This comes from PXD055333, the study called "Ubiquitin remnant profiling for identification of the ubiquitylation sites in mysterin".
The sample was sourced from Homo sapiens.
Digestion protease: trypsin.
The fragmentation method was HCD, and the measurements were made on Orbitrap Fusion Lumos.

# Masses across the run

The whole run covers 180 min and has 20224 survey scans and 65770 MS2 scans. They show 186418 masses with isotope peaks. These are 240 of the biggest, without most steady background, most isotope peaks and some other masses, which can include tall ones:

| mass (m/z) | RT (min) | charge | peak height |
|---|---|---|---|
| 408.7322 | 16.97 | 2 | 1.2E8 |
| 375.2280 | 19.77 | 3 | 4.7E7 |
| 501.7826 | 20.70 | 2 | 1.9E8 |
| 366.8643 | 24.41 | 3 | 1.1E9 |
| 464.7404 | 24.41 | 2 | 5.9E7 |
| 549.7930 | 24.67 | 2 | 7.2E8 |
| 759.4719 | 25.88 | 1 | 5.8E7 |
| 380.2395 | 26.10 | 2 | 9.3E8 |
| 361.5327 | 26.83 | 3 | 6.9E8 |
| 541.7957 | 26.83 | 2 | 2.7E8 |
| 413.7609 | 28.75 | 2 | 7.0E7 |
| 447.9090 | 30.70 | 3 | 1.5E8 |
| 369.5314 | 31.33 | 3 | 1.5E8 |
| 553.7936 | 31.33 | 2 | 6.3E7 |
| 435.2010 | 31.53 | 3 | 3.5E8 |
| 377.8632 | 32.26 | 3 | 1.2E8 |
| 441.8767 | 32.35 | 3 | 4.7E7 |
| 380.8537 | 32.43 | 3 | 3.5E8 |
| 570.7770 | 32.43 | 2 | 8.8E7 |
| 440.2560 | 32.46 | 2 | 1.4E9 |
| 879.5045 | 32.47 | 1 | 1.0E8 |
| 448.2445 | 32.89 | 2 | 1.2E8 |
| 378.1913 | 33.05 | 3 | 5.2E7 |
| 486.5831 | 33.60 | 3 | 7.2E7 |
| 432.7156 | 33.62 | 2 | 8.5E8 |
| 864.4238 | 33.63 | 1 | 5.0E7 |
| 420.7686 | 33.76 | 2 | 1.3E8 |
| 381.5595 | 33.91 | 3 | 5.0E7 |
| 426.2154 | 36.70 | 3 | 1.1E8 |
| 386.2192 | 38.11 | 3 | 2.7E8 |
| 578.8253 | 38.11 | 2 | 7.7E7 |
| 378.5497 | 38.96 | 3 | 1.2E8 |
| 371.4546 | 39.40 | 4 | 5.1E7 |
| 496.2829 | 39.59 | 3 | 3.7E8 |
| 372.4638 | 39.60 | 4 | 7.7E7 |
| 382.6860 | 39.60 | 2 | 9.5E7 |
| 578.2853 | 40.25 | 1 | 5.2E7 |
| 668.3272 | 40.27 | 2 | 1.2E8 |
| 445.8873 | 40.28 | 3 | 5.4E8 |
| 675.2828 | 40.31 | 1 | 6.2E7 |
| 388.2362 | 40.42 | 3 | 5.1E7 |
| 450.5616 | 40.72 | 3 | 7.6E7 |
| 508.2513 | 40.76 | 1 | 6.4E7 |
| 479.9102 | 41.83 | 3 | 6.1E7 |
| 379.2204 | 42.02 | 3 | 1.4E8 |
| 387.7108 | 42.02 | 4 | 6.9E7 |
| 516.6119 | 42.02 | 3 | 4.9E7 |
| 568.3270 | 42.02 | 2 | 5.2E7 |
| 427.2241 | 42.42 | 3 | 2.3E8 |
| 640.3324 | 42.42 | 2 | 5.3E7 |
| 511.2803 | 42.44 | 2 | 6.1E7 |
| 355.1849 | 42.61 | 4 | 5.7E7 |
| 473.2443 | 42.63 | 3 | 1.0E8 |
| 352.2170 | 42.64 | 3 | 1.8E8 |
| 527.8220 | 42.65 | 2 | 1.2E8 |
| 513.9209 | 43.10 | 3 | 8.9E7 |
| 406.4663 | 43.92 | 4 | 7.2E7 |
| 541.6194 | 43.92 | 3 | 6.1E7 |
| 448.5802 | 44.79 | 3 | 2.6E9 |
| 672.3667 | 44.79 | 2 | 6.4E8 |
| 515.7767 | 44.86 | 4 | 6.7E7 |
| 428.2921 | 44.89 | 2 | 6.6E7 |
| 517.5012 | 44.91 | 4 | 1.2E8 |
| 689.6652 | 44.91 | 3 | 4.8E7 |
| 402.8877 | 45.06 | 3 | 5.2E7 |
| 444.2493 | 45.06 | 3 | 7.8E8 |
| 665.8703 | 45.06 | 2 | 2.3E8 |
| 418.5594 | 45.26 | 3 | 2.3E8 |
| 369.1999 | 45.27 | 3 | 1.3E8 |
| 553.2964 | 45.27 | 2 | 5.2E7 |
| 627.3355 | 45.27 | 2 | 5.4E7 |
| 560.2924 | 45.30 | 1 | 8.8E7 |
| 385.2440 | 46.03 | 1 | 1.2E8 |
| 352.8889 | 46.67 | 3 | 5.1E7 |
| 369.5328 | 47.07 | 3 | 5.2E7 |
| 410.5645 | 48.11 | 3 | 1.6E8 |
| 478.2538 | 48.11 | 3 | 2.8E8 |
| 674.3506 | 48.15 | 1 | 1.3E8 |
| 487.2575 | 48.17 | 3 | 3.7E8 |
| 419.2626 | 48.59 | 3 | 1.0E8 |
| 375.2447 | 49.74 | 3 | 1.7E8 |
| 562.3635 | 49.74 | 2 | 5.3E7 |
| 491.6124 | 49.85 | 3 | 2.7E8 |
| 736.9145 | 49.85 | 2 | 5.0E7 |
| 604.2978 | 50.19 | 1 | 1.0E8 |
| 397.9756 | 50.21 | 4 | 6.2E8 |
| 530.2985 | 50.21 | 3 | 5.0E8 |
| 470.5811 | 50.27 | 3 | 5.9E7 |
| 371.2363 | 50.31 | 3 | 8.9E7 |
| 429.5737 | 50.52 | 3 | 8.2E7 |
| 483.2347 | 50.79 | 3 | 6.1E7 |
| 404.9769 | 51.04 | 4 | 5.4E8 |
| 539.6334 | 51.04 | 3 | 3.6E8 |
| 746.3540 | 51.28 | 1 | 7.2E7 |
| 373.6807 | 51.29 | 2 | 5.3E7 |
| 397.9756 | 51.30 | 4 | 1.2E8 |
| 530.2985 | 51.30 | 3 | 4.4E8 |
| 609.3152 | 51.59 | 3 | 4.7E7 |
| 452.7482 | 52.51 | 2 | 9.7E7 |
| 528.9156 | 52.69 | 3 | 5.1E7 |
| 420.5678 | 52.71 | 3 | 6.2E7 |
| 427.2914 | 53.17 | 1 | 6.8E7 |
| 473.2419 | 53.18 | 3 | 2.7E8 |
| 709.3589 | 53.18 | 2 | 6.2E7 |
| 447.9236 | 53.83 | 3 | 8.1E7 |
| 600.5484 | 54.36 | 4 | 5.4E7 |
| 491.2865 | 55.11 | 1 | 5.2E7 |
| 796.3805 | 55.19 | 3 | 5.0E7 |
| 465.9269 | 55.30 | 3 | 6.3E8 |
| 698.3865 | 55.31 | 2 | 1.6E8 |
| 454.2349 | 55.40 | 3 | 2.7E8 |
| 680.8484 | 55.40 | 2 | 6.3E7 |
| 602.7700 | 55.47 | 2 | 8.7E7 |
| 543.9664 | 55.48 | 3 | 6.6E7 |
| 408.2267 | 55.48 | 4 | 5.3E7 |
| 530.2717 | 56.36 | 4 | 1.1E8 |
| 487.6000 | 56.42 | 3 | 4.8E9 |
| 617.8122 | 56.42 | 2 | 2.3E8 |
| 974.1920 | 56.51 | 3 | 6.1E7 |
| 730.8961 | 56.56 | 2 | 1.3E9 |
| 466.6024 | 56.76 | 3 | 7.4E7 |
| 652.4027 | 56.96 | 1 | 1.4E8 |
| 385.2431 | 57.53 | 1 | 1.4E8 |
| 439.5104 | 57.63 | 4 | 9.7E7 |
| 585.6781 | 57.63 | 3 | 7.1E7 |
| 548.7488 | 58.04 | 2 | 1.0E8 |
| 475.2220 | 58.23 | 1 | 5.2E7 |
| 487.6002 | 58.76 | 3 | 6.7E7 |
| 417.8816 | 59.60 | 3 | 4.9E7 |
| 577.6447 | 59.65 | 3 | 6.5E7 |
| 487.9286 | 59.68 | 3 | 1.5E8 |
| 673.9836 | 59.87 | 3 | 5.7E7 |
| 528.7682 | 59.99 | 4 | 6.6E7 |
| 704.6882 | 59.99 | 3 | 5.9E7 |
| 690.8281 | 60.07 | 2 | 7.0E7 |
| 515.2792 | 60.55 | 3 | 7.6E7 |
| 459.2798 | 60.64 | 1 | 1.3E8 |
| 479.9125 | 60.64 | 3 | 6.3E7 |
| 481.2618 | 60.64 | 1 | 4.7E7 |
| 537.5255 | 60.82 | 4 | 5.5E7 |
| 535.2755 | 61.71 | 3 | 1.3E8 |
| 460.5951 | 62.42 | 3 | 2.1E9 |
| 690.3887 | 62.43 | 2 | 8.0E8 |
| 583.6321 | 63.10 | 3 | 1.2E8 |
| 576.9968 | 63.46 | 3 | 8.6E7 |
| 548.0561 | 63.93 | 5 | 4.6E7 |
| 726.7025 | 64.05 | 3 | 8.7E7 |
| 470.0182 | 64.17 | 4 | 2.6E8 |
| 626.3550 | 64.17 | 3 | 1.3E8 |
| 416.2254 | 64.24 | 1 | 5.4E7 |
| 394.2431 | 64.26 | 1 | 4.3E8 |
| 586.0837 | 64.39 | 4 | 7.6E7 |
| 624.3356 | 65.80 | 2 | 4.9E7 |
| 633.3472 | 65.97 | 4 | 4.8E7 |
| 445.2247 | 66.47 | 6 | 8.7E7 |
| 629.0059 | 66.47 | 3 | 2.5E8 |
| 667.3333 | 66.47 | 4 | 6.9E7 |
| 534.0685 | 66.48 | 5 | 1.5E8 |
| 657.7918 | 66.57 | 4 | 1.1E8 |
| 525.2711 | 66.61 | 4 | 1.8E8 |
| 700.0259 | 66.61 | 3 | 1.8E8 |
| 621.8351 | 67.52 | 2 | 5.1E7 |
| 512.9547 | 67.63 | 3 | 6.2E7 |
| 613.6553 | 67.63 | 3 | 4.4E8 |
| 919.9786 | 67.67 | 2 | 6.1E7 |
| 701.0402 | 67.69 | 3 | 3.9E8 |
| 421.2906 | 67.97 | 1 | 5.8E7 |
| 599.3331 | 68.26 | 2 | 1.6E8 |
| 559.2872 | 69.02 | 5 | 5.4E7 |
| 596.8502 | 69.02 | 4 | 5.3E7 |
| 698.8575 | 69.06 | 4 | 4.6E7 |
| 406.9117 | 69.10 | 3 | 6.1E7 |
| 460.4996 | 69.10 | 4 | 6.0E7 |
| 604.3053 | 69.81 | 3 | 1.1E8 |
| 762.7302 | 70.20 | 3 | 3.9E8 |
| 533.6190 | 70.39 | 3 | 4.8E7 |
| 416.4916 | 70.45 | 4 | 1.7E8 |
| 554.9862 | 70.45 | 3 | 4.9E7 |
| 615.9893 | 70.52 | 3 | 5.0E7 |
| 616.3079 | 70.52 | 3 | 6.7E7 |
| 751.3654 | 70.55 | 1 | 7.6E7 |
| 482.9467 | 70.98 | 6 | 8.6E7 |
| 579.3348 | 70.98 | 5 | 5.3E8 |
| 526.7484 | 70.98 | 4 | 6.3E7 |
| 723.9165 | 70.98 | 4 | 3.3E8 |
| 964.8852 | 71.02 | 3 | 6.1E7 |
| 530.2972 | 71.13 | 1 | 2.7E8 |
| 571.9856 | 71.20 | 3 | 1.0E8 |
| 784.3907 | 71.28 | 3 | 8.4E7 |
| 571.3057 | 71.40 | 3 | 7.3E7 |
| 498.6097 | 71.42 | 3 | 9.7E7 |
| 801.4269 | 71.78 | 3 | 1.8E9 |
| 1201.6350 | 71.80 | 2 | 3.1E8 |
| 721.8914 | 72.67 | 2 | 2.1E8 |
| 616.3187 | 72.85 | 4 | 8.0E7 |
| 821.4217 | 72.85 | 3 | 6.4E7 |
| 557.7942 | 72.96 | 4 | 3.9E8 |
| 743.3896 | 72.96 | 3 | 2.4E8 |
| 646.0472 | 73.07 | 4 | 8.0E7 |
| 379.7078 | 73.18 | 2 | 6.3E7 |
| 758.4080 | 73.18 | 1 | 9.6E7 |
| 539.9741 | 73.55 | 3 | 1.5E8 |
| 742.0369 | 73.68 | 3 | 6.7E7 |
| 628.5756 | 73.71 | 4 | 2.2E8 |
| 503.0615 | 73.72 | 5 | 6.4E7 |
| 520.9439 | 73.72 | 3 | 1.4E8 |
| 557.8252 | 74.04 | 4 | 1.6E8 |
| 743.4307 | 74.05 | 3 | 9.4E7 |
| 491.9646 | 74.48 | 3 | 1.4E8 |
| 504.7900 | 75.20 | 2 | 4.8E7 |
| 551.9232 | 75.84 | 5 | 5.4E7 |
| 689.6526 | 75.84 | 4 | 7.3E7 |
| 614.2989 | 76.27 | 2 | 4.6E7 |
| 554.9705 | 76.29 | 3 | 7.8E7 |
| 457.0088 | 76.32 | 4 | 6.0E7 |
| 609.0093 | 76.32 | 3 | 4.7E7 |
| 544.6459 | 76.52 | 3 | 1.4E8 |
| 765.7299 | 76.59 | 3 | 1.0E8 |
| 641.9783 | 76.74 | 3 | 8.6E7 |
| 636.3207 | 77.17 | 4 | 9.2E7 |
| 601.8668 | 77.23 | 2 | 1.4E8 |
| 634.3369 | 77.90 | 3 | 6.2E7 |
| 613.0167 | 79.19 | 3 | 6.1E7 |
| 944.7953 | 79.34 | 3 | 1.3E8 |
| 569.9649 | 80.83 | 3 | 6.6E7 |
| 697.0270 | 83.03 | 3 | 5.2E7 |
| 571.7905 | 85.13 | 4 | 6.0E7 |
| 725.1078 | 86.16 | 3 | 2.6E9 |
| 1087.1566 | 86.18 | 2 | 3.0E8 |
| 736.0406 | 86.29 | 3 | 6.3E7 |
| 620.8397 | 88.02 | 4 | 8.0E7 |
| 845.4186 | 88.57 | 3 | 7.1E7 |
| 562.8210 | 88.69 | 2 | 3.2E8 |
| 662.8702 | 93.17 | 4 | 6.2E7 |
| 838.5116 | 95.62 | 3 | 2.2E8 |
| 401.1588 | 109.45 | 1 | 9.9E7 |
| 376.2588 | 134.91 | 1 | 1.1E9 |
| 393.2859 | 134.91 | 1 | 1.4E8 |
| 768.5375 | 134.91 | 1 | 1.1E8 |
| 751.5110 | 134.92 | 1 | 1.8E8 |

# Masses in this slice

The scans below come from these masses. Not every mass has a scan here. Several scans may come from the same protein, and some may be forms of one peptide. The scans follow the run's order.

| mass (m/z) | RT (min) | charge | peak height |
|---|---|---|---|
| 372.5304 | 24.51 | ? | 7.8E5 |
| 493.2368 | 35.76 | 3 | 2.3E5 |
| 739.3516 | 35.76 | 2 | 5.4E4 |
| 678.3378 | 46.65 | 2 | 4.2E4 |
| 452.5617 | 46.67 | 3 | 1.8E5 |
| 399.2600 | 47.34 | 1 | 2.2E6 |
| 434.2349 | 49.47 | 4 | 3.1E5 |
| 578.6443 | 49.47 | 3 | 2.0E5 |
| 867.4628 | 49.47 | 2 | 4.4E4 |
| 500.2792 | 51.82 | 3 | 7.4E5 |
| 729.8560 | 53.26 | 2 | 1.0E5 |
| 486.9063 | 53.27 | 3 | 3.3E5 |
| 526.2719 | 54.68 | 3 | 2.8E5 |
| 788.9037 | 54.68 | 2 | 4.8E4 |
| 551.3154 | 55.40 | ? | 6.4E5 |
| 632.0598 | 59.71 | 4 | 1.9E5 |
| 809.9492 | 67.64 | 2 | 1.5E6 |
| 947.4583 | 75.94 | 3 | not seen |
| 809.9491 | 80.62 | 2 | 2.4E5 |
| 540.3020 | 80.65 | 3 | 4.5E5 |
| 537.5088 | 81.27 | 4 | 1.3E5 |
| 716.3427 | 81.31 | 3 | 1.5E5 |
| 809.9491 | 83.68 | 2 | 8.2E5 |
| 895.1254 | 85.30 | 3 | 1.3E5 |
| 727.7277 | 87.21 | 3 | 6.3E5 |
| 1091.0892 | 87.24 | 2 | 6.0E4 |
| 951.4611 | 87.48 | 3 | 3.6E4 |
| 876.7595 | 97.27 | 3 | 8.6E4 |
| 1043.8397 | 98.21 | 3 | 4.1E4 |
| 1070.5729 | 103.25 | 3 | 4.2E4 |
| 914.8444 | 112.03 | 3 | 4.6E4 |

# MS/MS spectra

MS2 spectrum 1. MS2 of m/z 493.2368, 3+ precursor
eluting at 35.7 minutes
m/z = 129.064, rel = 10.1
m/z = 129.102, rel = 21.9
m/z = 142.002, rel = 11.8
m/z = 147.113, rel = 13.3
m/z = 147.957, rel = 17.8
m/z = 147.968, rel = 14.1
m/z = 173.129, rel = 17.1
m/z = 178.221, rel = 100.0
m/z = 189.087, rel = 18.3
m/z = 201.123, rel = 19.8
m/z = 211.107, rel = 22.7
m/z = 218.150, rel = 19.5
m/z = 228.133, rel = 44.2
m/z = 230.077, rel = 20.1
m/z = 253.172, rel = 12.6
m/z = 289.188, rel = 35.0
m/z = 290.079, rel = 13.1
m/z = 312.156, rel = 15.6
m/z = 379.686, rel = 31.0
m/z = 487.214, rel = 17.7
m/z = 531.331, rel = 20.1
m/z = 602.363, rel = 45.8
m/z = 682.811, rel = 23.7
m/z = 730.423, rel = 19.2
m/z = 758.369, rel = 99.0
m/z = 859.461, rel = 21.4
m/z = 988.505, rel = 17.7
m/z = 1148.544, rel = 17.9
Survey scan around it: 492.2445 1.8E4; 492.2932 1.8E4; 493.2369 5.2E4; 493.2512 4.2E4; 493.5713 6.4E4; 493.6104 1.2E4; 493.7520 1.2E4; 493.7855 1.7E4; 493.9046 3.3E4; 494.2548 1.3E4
Fragment assignments: 129.102 = y1-H2O | 147.113 = y1 | 173.129 = a2 | 201.123 = b2 | 218.150 = y2 | 289.188 = y3 | 312.156 = b3-H2O | 531.331 = y4 | 602.363 = y5 | 682.811 = y11++ | 730.423 = y6 | 859.461 = y7 | 988.505 = y8 | 1148.544 = y9
Rank 1: LSEC[Carbamidomethyl]EEQAK[GG]AAK [almost certain]
From: Staphylococcal nuclease domain-containing protein 1 (SND1, Q7KZF4)

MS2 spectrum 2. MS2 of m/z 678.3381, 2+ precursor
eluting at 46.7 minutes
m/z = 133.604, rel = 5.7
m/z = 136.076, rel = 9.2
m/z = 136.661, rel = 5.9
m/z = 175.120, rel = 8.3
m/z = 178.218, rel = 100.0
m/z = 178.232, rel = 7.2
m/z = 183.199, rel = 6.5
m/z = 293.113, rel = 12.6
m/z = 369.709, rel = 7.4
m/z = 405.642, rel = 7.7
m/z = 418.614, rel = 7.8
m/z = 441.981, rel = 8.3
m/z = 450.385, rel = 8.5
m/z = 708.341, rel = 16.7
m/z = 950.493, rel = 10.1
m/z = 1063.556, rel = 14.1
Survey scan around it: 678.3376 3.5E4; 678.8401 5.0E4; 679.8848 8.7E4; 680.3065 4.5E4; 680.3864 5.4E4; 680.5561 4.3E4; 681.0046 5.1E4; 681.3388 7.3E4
Fragment assignments: 136.076 = imm Y | 175.120 = y1 | 293.113 = b2 | 708.341 = y6 | 950.493 = y7 | 1063.556 = y8
Rank 1: YEIK[GG]NSFGQR [highly likely]
From: Phospholipid scramblase 1 (PLSCR1, O15162) (or a close relative)

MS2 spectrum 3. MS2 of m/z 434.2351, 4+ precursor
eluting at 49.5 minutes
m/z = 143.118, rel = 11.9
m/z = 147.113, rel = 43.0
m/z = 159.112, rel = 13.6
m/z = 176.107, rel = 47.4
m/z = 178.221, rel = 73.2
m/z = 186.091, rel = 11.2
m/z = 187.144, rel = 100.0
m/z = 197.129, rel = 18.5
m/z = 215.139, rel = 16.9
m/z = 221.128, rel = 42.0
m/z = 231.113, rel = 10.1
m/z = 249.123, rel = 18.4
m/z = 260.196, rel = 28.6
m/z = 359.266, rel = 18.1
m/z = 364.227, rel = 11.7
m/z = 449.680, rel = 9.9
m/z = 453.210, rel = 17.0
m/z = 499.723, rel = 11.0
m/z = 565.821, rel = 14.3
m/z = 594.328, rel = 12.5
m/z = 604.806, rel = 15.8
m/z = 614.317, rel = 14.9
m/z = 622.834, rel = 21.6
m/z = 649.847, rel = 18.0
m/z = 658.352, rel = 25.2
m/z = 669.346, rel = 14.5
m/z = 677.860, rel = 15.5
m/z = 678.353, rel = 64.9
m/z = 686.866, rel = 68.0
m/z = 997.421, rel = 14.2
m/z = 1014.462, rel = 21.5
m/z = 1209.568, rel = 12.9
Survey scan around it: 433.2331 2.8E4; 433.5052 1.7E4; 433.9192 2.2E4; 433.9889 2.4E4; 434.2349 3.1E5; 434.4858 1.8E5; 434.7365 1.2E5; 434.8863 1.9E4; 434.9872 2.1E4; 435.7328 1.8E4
Fragment assignments: 147.113 = y1 | 187.144 = int. TI-CO | 197.129 = int. TI-H2O | 215.139 = int. TI | 221.128 = a2 | 231.113 = b2-H2O | 249.123 = b2 | 260.196 = y2 | 359.266 = y3 | 565.821 = y8++ | 614.317 = y9-NH3++ | 622.834 = y9++ | 677.860 = y10-H2O++ | 678.353 = y10-NH3++ | 686.866 = y10++
Rank 1: FTIQNEK[GG]REDVLK [almost certain]
From: Phospholipid scramblase 1 (PLSCR1, O15162)

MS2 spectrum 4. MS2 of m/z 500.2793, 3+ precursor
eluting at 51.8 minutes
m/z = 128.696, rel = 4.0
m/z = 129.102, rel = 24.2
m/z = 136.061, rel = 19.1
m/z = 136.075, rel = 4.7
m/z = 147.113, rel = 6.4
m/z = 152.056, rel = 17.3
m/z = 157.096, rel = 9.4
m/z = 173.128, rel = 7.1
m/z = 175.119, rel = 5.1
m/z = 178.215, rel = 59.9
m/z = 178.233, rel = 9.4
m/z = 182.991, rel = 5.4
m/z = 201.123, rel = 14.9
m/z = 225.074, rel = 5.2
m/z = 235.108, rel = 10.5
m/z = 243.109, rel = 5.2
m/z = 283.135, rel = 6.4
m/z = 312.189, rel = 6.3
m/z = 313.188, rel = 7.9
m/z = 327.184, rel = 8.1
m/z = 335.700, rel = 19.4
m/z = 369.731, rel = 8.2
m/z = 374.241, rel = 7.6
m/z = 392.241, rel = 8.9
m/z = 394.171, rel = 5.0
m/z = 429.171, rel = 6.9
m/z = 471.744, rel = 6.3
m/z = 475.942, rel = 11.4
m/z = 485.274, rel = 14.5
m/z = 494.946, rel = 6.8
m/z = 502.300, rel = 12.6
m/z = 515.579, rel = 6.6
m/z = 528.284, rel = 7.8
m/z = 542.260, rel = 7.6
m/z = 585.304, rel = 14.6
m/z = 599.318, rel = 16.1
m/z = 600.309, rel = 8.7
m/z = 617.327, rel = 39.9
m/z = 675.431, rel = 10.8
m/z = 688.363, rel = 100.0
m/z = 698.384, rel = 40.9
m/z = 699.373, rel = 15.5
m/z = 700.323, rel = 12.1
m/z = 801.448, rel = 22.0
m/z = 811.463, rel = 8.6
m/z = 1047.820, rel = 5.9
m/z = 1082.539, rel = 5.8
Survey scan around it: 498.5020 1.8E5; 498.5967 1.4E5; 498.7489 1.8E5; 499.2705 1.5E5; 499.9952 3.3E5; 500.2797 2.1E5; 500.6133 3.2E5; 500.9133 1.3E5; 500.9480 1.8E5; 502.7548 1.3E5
Fragment assignments: 129.102 = a2 | 147.113 = y1 | 157.096 = b2 | 243.109 = int. QN | 374.241 = y3 | 429.171 = int. ADQN | 485.274 = y4-NH3 | 502.300 = y4 | 585.304 = b5 | 599.318 = y5-H2O | 617.327 = y5 | 688.363 = y6 | 698.384 = b6 | 801.448 = y7 | 811.463 = b7
Rank 1: VGGK[GG]ELLADQNLK [almost certain]
From: Ribosomal RNA processing protein 1 homolog B (RRP1B, Q14684)

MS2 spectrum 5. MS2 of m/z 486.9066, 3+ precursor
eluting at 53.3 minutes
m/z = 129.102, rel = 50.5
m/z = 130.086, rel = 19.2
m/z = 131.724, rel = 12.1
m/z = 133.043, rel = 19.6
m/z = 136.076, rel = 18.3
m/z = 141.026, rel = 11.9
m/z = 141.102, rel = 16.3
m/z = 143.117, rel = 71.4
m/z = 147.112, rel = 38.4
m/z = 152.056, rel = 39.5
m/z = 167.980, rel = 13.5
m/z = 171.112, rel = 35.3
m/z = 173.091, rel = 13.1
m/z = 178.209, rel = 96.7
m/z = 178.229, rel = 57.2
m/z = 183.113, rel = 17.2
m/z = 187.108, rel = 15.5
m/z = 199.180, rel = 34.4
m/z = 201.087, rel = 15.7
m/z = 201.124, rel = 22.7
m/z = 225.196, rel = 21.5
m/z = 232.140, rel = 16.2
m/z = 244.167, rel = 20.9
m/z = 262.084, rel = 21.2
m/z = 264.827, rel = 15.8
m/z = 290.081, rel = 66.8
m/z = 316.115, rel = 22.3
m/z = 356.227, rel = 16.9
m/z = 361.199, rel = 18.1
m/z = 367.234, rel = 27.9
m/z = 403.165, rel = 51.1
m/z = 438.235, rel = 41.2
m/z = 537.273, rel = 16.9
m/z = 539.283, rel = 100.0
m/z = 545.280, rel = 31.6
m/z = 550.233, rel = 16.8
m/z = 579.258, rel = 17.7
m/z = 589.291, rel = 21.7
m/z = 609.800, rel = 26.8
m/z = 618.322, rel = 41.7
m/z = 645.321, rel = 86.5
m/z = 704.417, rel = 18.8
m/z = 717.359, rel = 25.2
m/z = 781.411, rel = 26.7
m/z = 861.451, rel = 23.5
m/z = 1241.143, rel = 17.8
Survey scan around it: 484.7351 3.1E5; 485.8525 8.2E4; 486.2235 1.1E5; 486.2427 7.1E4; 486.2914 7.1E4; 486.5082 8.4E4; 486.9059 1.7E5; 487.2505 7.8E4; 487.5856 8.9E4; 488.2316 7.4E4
Fragment assignments: 129.102 = y1-H2O | 130.086 = y1-NH3 | 133.043 = a1 | 147.112 = y1 | 262.084 = a2 | 290.081 = b2 | 403.165 = b3 | 438.235 = y4 | 539.283 = y5 | 550.233 = b4
Rank 1: C[Carbamidomethyl]ELFQK[GG]TGSFK [almost certain]
From: Serine racemase (SRR, Q9GZT4)

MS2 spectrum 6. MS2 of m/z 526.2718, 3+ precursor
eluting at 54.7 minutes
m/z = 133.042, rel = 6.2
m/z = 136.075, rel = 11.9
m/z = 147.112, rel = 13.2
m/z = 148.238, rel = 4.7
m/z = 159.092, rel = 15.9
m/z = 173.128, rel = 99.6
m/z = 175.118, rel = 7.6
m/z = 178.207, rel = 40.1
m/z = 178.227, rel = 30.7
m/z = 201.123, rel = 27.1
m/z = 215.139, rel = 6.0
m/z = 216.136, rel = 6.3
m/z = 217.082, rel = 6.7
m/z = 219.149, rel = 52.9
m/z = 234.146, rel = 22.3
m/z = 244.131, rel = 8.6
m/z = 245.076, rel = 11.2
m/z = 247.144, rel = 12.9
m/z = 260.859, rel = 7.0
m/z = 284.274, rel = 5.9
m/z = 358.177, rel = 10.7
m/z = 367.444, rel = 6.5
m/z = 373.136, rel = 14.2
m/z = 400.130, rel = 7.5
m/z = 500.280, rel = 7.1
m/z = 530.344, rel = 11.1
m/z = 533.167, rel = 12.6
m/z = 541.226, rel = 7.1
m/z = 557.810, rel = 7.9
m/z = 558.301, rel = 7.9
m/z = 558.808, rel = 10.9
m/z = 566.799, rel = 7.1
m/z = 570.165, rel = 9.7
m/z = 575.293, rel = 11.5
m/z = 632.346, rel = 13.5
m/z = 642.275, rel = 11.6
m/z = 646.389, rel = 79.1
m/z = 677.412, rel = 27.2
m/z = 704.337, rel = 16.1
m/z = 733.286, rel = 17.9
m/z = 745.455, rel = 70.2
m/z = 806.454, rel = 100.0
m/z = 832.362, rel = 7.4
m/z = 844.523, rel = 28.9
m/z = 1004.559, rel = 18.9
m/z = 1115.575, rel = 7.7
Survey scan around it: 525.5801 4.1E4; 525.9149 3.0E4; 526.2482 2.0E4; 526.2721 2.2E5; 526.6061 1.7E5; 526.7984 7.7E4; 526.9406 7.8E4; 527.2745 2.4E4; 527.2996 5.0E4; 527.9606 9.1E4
Fragment assignments: 133.042 = imm C(cam) | 147.112 = y1 | 173.128 = a2 | 201.123 = b2 | 216.136 = y2-H2O | 217.082 = int. DE-CO | 234.146 = y2 | 245.076 = int. DE | 373.136 = int. DEQ | 533.167 = int. DEQC[Carbamidomethyl] | 557.810 = y9-H2O++ | 558.301 = y9-NH3++ | 558.808 = y9-NH3++ M+1 | 646.389 = y5 | 733.286 = b6 | 745.455 = y6 | 832.362 = b7 | 844.523 = y7 | 1004.559 = y8 | 1115.575 = y9-NH3
Rank 1: SLDEQC[Carbamidomethyl]VVGK[GG]ISK [almost certain]
From: Phospholipid scramblase 1 (PLSCR1, O15162)

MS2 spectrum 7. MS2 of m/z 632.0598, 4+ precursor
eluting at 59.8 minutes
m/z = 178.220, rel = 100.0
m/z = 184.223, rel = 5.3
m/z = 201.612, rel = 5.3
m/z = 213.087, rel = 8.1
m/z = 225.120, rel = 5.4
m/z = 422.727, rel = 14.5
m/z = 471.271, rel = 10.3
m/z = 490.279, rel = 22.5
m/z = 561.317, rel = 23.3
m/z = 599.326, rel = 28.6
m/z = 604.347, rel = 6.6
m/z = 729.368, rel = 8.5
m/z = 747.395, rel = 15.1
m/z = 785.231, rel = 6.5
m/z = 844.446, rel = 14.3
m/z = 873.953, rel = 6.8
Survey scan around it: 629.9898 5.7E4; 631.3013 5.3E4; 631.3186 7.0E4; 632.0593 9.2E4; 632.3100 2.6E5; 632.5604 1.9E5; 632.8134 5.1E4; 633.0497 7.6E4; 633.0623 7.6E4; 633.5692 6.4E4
Fragment assignments: 213.087 = int. PD | 422.727 = y7++ | 471.271 = b5 | 490.279 = y4 | 561.317 = y5 | 599.326 = b6 | 747.395 = y6 | 844.446 = y7
Rank 1: RAAATQPDAK[GG]DTPDEPWAFPAR [highly likely]
From: Staphylococcal nuclease domain-containing protein 1 (SND1, Q7KZF4)

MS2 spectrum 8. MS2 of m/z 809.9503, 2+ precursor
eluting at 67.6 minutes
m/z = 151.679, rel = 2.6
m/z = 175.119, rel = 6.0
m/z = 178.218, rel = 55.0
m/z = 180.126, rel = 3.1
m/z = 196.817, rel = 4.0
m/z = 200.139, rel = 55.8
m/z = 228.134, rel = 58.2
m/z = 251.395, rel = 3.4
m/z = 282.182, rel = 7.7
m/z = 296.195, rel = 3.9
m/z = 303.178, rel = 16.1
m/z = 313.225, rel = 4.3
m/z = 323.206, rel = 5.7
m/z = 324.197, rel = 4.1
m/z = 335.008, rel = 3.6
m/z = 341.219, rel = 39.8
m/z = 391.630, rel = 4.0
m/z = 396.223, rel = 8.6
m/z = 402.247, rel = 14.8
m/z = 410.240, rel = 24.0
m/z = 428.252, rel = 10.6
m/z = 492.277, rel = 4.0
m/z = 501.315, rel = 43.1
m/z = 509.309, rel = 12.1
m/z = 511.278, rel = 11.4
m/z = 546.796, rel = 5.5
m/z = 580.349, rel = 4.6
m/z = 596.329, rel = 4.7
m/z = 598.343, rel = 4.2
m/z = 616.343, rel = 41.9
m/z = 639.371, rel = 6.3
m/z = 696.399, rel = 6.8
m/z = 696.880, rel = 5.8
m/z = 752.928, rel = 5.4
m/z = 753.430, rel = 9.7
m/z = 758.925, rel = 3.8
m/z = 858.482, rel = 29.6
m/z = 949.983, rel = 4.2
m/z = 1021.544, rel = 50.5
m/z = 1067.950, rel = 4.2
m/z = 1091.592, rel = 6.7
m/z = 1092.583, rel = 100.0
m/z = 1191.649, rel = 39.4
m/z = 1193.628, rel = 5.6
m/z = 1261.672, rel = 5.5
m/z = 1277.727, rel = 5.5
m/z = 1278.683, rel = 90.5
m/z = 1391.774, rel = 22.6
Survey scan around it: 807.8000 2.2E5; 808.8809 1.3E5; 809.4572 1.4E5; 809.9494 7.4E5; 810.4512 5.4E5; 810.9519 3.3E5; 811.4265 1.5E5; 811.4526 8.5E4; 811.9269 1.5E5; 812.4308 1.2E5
Fragment assignments: 175.119 = y1 | 200.139 = a2 | 228.134 = b2 | 303.178 = y2 | 313.225 = a3 | 323.206 = b3-H2O | 341.219 = b3 | 410.240 = b4-H2O | 428.252 = b4 | 509.309 = b5-H2O | 511.278 = y9++ | 546.796 = y10++ | 580.349 = b6-H2O | 596.329 = y11++ | 752.928 = y14++ | 753.430 = y14++ M+1 | 858.482 = y8 | 1021.544 = y9 | 1092.583 = y10 | 1191.649 = y11 | 1278.683 = y12 | 1391.774 = y13
Rank 1: NLLSVAYKN[Deamidated]VVGGQR [more likely than not]; NLLSVAYKNVVGGQ[Deamidated]R [less likely]
From: 14-3-3 protein sigma (SFN, P31947)

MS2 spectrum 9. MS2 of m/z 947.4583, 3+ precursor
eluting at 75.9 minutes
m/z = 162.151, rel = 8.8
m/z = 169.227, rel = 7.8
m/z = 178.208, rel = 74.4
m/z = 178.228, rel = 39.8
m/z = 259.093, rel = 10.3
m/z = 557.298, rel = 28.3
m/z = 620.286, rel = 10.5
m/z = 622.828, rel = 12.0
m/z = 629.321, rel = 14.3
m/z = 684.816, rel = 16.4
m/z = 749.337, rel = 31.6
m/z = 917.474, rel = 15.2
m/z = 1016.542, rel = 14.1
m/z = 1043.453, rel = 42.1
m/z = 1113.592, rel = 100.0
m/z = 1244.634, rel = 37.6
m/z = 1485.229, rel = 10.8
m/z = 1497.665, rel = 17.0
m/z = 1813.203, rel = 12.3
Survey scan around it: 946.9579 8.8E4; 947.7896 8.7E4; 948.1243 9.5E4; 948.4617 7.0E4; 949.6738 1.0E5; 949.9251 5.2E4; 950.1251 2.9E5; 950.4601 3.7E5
Fragment assignments: 259.093 = int. EE | 557.298 = y8++ | 620.286 = b10++ | 622.828 = y9++ | 684.816 = b11++ | 749.337 = b12++ | 917.474 = y6 | 1016.542 = y7 | 1043.453 = b8 | 1113.592 = y8 | 1244.634 = y9 | 1497.665 = b12
Rank 1: VWAHYEEQPVEEVMPVLEEK[GG]ER [highly likely]
From: Staphylococcal nuclease domain-containing protein 1 (SND1, Q7KZF4)

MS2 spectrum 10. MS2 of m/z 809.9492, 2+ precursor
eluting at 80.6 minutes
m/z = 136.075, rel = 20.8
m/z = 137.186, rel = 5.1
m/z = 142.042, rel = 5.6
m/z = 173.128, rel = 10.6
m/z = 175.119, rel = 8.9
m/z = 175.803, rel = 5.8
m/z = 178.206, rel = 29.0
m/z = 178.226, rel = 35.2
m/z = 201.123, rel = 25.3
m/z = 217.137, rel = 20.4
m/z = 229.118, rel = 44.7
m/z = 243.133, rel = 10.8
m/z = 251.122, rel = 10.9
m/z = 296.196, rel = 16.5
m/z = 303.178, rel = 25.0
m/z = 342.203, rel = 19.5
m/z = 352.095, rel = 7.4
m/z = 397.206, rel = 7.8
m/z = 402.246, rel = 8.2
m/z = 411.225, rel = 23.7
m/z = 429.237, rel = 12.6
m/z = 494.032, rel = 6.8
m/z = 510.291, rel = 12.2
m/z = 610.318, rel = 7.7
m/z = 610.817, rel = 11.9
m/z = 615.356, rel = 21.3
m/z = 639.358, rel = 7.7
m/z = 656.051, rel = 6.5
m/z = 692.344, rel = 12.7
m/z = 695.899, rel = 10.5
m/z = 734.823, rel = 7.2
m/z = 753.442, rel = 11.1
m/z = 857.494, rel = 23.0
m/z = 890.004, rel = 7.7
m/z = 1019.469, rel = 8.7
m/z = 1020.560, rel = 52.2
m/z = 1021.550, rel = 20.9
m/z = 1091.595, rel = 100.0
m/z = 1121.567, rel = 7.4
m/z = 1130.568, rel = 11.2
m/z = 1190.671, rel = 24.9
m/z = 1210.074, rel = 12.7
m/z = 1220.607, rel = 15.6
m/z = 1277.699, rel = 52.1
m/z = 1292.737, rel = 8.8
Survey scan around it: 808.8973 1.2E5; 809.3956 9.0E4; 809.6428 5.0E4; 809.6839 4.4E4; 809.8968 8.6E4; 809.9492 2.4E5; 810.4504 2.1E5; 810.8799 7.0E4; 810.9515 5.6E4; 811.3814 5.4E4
Fragment assignments: 136.075 = imm Y | 175.119 = y1 | 201.123 = a2 | 229.118 = b2 | 303.178 = y2 | 342.203 = b3 | 411.225 = b4-H2O | 429.237 = b4 | 510.291 = b5-H2O | 615.356 = y6 | 639.358 = y12++ | 695.899 = y13++ | 857.494 = y8 | 1020.560 = y9 | 1091.595 = y10 | 1190.671 = y11 | 1277.699 = y12
Rank 1: N[Deamidated]LLSVAYKNVVGGQR [almost certain]
From: 14-3-3 protein sigma (SFN, P31947)

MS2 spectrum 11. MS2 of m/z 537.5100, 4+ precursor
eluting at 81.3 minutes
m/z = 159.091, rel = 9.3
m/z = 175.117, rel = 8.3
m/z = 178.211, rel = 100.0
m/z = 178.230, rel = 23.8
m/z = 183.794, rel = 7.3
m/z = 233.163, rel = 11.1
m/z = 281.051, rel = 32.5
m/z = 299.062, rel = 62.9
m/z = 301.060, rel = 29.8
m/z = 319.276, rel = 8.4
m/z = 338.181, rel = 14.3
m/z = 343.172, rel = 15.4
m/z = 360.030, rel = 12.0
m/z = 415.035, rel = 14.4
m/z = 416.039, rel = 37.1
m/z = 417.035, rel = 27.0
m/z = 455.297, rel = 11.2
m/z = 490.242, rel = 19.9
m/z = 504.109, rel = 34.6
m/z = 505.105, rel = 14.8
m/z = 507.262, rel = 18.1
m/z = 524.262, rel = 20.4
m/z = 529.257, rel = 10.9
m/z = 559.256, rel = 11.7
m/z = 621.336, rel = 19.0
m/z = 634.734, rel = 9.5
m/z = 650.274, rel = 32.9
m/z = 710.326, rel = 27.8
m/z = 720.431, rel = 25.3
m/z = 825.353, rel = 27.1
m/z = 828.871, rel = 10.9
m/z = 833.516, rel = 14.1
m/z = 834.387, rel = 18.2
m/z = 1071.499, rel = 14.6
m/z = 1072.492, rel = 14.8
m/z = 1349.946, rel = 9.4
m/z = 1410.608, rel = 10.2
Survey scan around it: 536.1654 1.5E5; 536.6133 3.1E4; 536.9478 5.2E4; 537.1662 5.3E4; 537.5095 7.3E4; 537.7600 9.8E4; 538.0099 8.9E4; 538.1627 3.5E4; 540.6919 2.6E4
Fragment assignments: 159.091 = imm W | 175.117 = y1 | 338.181 = y2 | 343.172 = b3 | 490.242 = b4 | 524.262 = y3 | 650.274 = b5 | 710.326 = y5 | 825.353 = y6 | 834.387 = b7 | 1071.499 = y8
Rank 1: RGEFC[Carbamidomethyl]IAK[GG]FVDGEWYR [almost certain]
From: Staphylococcal nuclease domain-containing protein 1 (SND1, Q7KZF4)

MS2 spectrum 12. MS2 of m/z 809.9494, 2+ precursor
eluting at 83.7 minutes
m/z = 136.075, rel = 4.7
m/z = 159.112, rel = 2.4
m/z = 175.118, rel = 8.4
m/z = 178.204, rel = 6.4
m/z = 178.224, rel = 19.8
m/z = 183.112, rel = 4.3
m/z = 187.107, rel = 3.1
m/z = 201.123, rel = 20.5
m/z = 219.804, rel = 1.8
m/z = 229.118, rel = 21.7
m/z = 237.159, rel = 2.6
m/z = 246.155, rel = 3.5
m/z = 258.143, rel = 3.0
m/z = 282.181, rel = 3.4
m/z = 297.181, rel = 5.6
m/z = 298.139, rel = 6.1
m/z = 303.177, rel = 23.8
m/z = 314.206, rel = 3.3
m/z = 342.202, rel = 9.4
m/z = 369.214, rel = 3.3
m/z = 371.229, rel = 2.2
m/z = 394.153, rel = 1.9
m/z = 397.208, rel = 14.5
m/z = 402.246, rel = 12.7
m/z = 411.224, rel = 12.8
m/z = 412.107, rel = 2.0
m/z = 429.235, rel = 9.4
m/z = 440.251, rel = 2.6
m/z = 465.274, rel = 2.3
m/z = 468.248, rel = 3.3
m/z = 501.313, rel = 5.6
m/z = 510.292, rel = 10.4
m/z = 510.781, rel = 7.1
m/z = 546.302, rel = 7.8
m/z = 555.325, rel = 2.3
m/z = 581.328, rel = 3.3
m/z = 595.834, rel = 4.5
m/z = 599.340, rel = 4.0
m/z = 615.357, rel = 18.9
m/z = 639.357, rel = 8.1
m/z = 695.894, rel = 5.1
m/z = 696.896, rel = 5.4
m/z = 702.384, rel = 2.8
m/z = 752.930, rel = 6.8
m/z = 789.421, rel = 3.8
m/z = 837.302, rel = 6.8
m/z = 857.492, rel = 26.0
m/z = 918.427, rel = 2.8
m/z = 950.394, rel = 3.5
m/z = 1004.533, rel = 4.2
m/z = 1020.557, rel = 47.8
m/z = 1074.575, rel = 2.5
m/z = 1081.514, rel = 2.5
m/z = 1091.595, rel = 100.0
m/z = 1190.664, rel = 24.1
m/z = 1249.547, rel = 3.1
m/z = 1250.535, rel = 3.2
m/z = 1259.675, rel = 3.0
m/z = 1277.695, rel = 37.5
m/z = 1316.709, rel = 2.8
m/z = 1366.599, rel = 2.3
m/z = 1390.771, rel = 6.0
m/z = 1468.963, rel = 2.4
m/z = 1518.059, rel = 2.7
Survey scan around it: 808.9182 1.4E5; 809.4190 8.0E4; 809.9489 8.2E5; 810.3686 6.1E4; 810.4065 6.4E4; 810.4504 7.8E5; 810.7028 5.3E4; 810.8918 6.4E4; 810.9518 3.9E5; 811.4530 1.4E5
Same precursor as scan 10, but 3 min later. The peaks in common include that scan's y6, y8, y9, y10, y11, y12, y12++ and y13++.
Fragment assignments: 136.075 = imm Y | 159.112 = int. SV-CO | 175.118 = y1 | 187.107 = int. SV | 201.123 = a2 | 229.118 = b2 | 258.143 = int. SVA | 303.177 = y2 | 314.206 = a3 | 342.202 = b3 | 371.229 = int. LSVA | 411.224 = b4-H2O | 429.235 = b4 | 510.292 = b5-H2O | 510.781 = y9++ | 546.302 = y10++ | 581.328 = b6-H2O | 595.834 = y11++ | 599.340 = b6 | 615.357 = y6 | 639.357 = y12++ | 695.894 = y13++ | 857.492 = y8 | 1004.533 = b9 | 1020.557 = y9 | 1074.575 = y10-NH3 | 1091.595 = y10 | 1190.664 = y11 | 1277.695 = y12 | 1316.709 = b13 | 1390.771 = y13
Rank 1: N[Deamidated]LLSVAYKNVVGGQR [highly likely]
From: 14-3-3 protein sigma (SFN, P31947)

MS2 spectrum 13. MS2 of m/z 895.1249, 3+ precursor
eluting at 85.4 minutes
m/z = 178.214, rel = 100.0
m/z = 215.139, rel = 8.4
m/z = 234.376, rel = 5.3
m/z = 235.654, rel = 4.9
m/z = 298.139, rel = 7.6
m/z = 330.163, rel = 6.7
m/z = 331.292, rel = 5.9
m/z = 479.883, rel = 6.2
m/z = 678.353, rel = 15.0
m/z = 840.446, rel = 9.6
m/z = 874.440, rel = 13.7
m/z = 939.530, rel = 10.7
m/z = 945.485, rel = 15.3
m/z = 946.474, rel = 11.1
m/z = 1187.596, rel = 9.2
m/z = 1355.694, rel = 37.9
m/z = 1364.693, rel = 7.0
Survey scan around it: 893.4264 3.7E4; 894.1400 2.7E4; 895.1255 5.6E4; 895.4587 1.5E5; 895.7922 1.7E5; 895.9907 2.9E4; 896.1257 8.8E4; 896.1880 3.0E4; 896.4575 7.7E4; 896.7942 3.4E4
Fragment assignments: 215.139 = b2 | 298.139 = int. PAE | 330.163 = b3 | 678.353 = y11++ | 874.440 = y6 | 945.485 = y7 | 1187.596 = y9 | 1355.694 = y11
Rank 1: TLDLSNNQLSEIPAELADC[Carbamidomethyl]PK[GG]LK [highly likely]
From: Leucine-rich repeat-containing protein 47 (LRRC47, Q8N1G4)

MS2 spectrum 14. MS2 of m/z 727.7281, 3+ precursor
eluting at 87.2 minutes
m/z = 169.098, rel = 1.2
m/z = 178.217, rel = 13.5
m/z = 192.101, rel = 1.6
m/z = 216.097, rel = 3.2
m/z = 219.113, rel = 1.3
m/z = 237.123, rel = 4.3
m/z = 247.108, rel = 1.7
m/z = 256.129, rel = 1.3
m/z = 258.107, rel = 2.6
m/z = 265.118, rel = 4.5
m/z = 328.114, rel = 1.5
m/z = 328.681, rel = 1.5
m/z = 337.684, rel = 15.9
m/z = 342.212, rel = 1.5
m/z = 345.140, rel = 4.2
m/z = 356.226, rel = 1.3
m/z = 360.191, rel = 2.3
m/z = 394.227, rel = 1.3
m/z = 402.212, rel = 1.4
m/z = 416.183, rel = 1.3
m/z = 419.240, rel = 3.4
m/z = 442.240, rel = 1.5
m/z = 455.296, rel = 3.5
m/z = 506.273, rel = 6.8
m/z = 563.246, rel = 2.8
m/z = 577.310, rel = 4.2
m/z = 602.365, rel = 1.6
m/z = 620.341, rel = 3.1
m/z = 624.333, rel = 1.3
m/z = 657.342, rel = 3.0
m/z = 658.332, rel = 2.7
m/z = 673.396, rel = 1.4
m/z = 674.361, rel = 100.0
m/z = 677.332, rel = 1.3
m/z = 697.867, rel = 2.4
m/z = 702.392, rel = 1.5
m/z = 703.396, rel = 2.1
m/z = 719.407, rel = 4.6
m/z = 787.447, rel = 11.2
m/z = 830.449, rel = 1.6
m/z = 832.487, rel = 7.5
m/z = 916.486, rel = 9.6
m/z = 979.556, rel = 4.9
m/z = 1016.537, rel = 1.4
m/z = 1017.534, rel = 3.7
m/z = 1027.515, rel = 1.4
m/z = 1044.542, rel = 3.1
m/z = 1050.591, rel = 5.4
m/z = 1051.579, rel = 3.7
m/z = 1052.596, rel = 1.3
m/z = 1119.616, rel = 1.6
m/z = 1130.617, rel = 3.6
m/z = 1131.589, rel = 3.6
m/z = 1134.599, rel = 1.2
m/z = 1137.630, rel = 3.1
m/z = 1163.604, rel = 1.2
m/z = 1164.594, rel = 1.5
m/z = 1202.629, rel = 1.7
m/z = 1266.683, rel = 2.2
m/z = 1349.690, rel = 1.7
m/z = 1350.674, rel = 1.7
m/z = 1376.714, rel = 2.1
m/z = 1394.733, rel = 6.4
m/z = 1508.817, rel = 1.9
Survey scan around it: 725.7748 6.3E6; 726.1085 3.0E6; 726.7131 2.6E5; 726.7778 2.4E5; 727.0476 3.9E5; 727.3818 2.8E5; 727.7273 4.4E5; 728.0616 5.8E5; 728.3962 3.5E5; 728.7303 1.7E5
Fragment assignments: 169.098 = int. PA | 216.097 = int. SQ | 219.113 = int. FA | 237.123 = a2 | 247.108 = b2-H2O | 256.129 = int. PAS | 258.107 = int. QE | 265.118 = b2 | 328.681 = y6-H2O++ | 337.684 = y6++ | 342.212 = int. K[GG]V | 345.140 = int. SQE | 360.191 = b3-H2O | 394.227 = y7++ | 402.212 = y3-NH3 | 419.240 = y3 | 455.296 = int. IK[GG]V | 506.273 = y4 | 577.310 = y5 | 602.365 = int. K[GG]VLF | 620.341 = b4 | 624.333 = b10-H2O++ | 657.342 = y6-NH3 | 674.361 = y6 | 697.867 = b11++ | 702.392 = b5-NH3 | 719.407 = b5 | 787.447 = y7 | 832.487 = b6 | 916.486 = y8 | 979.556 = b7 | 1027.515 = y9-NH3 | 1044.542 = y9 | 1050.591 = b8 | 1119.616 = b9-H2O | 1131.589 = y10 | 1137.630 = b9 | 1202.629 = y11 | 1349.690 = y12 | 1376.714 = b11-H2O | 1394.733 = b11
Rank 1: YTIK[GG]VLFASQEIPASPFR [almost certain]
From: Filamin-B (FLNB, O75369)

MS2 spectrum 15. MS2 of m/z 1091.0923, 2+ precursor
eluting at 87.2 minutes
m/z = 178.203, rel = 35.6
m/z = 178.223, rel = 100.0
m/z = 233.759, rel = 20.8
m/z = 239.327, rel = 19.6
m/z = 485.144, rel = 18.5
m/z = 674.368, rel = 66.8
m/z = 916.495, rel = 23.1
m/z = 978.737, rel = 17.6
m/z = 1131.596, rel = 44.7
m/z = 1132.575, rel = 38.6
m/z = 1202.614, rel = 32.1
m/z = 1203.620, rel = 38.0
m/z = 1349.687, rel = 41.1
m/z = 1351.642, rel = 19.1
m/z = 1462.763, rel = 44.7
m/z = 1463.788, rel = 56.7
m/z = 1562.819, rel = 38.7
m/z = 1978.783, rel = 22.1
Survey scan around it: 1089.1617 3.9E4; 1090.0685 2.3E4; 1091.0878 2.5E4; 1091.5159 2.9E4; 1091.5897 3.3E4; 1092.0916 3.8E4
The same neutral mass as scan 14, at another charge and at about the same time. The peaks in common include that scan's y6, y8, y10, y11 and y12.
Fragment assignments: 674.368 = y6 | 916.495 = y8 | 1131.596 = y10 | 1202.614 = y11 | 1203.620 = y11 M+1 | 1349.687 = y12 | 1462.763 = y13
Rank 1: YTIK[GG]VLFASQEIPASPFR [highly likely]
From: Filamin-B (FLNB, O75369)

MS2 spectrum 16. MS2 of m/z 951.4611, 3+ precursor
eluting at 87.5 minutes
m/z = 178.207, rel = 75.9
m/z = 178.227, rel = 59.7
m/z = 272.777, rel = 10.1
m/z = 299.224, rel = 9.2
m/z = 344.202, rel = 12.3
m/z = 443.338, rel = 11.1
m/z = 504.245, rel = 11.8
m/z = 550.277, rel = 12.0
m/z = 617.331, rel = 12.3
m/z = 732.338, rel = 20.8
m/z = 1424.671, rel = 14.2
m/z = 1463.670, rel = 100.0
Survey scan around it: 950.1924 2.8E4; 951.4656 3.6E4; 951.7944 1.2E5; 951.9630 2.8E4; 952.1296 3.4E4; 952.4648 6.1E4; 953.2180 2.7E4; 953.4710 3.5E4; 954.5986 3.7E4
Fragment assignments: 504.245 = b5 | 617.331 = b6 | 732.338 = y11++ | 1463.670 = y11
Rank 1: GVFEAIVDQSPFVPEETMEEQK[GG]TK [about even]
From: Ribosomal RNA processing protein 1 homolog B (RRP1B, Q14684), if the peptide is right

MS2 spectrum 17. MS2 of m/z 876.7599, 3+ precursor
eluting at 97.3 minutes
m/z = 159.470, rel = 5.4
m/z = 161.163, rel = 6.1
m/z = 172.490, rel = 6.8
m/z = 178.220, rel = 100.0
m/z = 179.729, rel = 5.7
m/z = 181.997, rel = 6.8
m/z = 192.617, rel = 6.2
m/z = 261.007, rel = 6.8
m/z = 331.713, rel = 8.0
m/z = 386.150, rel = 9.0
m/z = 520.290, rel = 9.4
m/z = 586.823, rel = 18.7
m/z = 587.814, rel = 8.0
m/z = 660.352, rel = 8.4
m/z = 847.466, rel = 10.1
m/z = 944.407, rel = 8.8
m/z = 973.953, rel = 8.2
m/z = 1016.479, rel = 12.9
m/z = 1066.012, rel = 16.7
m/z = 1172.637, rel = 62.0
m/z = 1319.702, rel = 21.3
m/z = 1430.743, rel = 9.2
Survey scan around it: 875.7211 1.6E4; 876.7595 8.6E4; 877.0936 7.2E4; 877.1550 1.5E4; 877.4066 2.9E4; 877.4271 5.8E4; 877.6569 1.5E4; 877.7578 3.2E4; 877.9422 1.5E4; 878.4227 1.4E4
Fragment assignments: 520.290 = y3 | 586.823 = y9++ | 660.352 = y10++ | 847.466 = y6 | 1172.637 = y9 | 1319.702 = y10 | 1430.743 = y11-NH3
Rank 1: EAFTDADNFGIQFPLDLDVK[GG]MK [about even]
From: Phospholipid scramblase 1 (PLSCR1, O15162), if the peptide is right

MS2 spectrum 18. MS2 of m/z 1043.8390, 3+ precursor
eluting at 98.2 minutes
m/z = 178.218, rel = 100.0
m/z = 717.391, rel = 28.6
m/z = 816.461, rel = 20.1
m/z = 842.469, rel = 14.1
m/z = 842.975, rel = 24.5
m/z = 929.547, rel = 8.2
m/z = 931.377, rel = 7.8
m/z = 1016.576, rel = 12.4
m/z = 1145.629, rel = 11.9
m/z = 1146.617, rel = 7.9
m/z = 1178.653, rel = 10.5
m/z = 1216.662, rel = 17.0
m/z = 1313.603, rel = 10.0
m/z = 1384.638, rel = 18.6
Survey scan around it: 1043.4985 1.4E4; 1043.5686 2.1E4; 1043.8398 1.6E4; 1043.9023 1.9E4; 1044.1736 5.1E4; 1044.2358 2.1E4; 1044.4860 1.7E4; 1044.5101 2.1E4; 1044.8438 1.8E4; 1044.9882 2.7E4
Fragment assignments: 717.391 = y7 | 816.461 = y8 | 929.547 = y9 | 1016.576 = y10 | 1145.629 = y11 | 1216.662 = y12
Rank 1: EYGMIYLGK[GG]DTN[Deamidated]GENIAESLVAEGLATR [about even]; EYGMIYLGK[GG]DTNGEN[Deamidated]IAESLVAEGLATR [less likely]
From: Staphylococcal nuclease domain-containing protein 1 (SND1, Q7KZF4), if the peptide is right

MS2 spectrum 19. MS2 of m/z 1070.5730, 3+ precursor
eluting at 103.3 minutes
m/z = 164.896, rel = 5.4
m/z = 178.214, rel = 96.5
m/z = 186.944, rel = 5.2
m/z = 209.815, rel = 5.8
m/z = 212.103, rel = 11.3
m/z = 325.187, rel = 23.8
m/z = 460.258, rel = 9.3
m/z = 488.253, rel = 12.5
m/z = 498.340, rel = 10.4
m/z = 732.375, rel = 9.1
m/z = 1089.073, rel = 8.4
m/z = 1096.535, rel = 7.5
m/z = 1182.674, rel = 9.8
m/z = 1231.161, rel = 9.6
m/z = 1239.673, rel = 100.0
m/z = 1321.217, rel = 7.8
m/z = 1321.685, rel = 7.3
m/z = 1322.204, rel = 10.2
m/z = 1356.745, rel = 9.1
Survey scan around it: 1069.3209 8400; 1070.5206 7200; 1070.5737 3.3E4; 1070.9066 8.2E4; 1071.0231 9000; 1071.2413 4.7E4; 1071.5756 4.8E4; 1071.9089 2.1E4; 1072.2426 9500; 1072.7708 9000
Fragment assignments: 212.103 = int. PN | 325.187 = int. PNL | 488.253 = int. PNLY | 498.340 = y4 | 732.375 = b6 | 1231.161 = y22-NH3++ | 1239.673 = y22++
Rank 1: LMPNLYPPETIADGVK[GG]SSIGLNTWPIIR [about even]
From: Serine racemase (SRR, Q9GZT4), if the peptide is right

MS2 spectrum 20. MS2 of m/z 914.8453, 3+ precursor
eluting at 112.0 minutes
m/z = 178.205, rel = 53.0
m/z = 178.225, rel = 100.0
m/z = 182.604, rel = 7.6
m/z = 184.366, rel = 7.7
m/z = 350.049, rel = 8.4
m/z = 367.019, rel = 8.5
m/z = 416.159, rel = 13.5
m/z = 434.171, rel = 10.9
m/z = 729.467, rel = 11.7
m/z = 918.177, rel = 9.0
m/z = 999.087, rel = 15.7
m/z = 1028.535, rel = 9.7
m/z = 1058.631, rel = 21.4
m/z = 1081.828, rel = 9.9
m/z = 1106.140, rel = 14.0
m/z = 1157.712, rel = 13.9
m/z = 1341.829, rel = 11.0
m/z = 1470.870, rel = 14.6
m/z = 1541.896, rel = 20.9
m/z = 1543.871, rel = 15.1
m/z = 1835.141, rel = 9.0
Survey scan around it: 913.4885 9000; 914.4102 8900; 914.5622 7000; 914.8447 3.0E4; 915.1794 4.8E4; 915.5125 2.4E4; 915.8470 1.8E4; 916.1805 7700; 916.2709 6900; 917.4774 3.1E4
Fragment assignments: 416.159 = b4-H2O | 434.171 = b4 | 729.467 = y7 | 1058.631 = y9 | 1157.712 = y10 | 1341.829 = y12 | 1470.870 = y13 | 1541.896 = y14
Rank 1: TC[Carbamidomethyl]ATVTIGGINIAEALVSK[GG]GLATVIR [highly likely]
From: Staphylococcal nuclease domain-containing protein 1 (SND1, Q7KZF4)

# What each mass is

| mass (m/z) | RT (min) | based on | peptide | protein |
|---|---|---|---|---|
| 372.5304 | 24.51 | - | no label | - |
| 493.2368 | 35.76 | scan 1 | LSEC[Carbamidomethyl]EEQAK[GG]AAK | SND1 |
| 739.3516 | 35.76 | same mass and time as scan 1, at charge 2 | LSEC[Carbamidomethyl]EEQAK[GG]AAK | SND1 |
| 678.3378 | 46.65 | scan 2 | YEIK[GG]NSFGQR | PLSCR1 (or a close relative) |
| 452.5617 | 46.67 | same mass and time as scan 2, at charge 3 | YEIK[GG]NSFGQR | PLSCR1 (or a close relative) |
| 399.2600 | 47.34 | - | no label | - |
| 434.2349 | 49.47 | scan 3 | FTIQNEK[GG]REDVLK | PLSCR1 |
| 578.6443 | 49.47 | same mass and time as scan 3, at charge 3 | FTIQNEK[GG]REDVLK | PLSCR1 |
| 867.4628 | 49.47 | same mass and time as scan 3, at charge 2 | FTIQNEK[GG]REDVLK | PLSCR1 |
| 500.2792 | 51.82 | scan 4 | VGGK[GG]ELLADQNLK | RRP1B |
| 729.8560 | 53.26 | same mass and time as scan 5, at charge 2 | C[Carbamidomethyl]ELFQK[GG]TGSFK | SRR |
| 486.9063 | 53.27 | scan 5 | C[Carbamidomethyl]ELFQK[GG]TGSFK | SRR |
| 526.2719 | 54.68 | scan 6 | SLDEQC[Carbamidomethyl]VVGK[GG]ISK | PLSCR1 |
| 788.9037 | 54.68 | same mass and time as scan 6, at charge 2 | SLDEQC[Carbamidomethyl]VVGK[GG]ISK | PLSCR1 |
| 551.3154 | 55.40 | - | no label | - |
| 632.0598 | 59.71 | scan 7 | RAAATQPDAK[GG]DTPDEPWAFPAR | SND1 |
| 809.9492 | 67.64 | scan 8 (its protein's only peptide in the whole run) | NLLSVAYKN[Deamidated]VVGGQR (site uncertain) | SFN (rests on one peptide) |
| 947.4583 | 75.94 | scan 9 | VWAHYEEQPVEEVMPVLEEK[GG]ER | SND1 |
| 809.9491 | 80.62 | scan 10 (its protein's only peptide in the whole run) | N[Deamidated]LLSVAYKNVVGGQR | SFN (rests on one peptide) |
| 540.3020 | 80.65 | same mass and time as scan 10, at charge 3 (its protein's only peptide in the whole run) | N[Deamidated]LLSVAYKNVVGGQR | SFN (rests on one peptide) |
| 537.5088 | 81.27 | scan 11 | RGEFC[Carbamidomethyl]IAK[GG]FVDGEWYR | SND1 |
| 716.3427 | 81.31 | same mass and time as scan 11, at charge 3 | RGEFC[Carbamidomethyl]IAK[GG]FVDGEWYR | SND1 |
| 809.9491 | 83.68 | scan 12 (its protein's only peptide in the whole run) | N[Deamidated]LLSVAYKNVVGGQR | SFN (rests on one peptide) |
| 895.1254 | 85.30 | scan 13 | TLDLSNNQLSEIPAELADC[Carbamidomethyl]PK[GG]LK | LRRC47 |
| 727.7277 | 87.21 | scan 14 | YTIK[GG]VLFASQEIPASPFR | FLNB |
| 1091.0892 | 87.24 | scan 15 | YTIK[GG]VLFASQEIPASPFR | FLNB |
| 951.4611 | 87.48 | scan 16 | GVFEAIVDQSPFVPEETMEEQK[GG]TK (uncertain) | RRP1B, if the peptide is right |
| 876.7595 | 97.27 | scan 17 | EAFTDADNFGIQFPLDLDVK[GG]MK (uncertain) | PLSCR1, if the peptide is right |
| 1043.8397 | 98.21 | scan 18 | EYGMIYLGK[GG]DTN[Deamidated]GENIAESLVAEGLATR (uncertain) | SND1, if the peptide is right |
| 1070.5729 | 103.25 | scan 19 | LMPNLYPPETIADGVK[GG]SSIGLNTWPIIR (uncertain) | SRR, if the peptide is right |
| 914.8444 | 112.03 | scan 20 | TC[Carbamidomethyl]ATVTIGGINIAEALVSK[GG]GLATVIR | SND1 |

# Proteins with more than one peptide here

- Scans 1, 7, 9, 11 and 20: 5 peptides of Staphylococcal nuclease domain-containing protein 1 (SND1, Q7KZF4). These scans cover residues 62-83, 149-160, 439-464, 657-678 and 732-747 of its 910 residues. Scan 18 may belong here too.
- Scans 2, 3 and 6: 3 peptides of Phospholipid scramblase 1 (PLSCR1, O15162). These scans cover residues 129-138, 217-229 and 249-261 of its 318 residues. 1 of the peptides could also come from a close relative. Scan 17 may belong here too.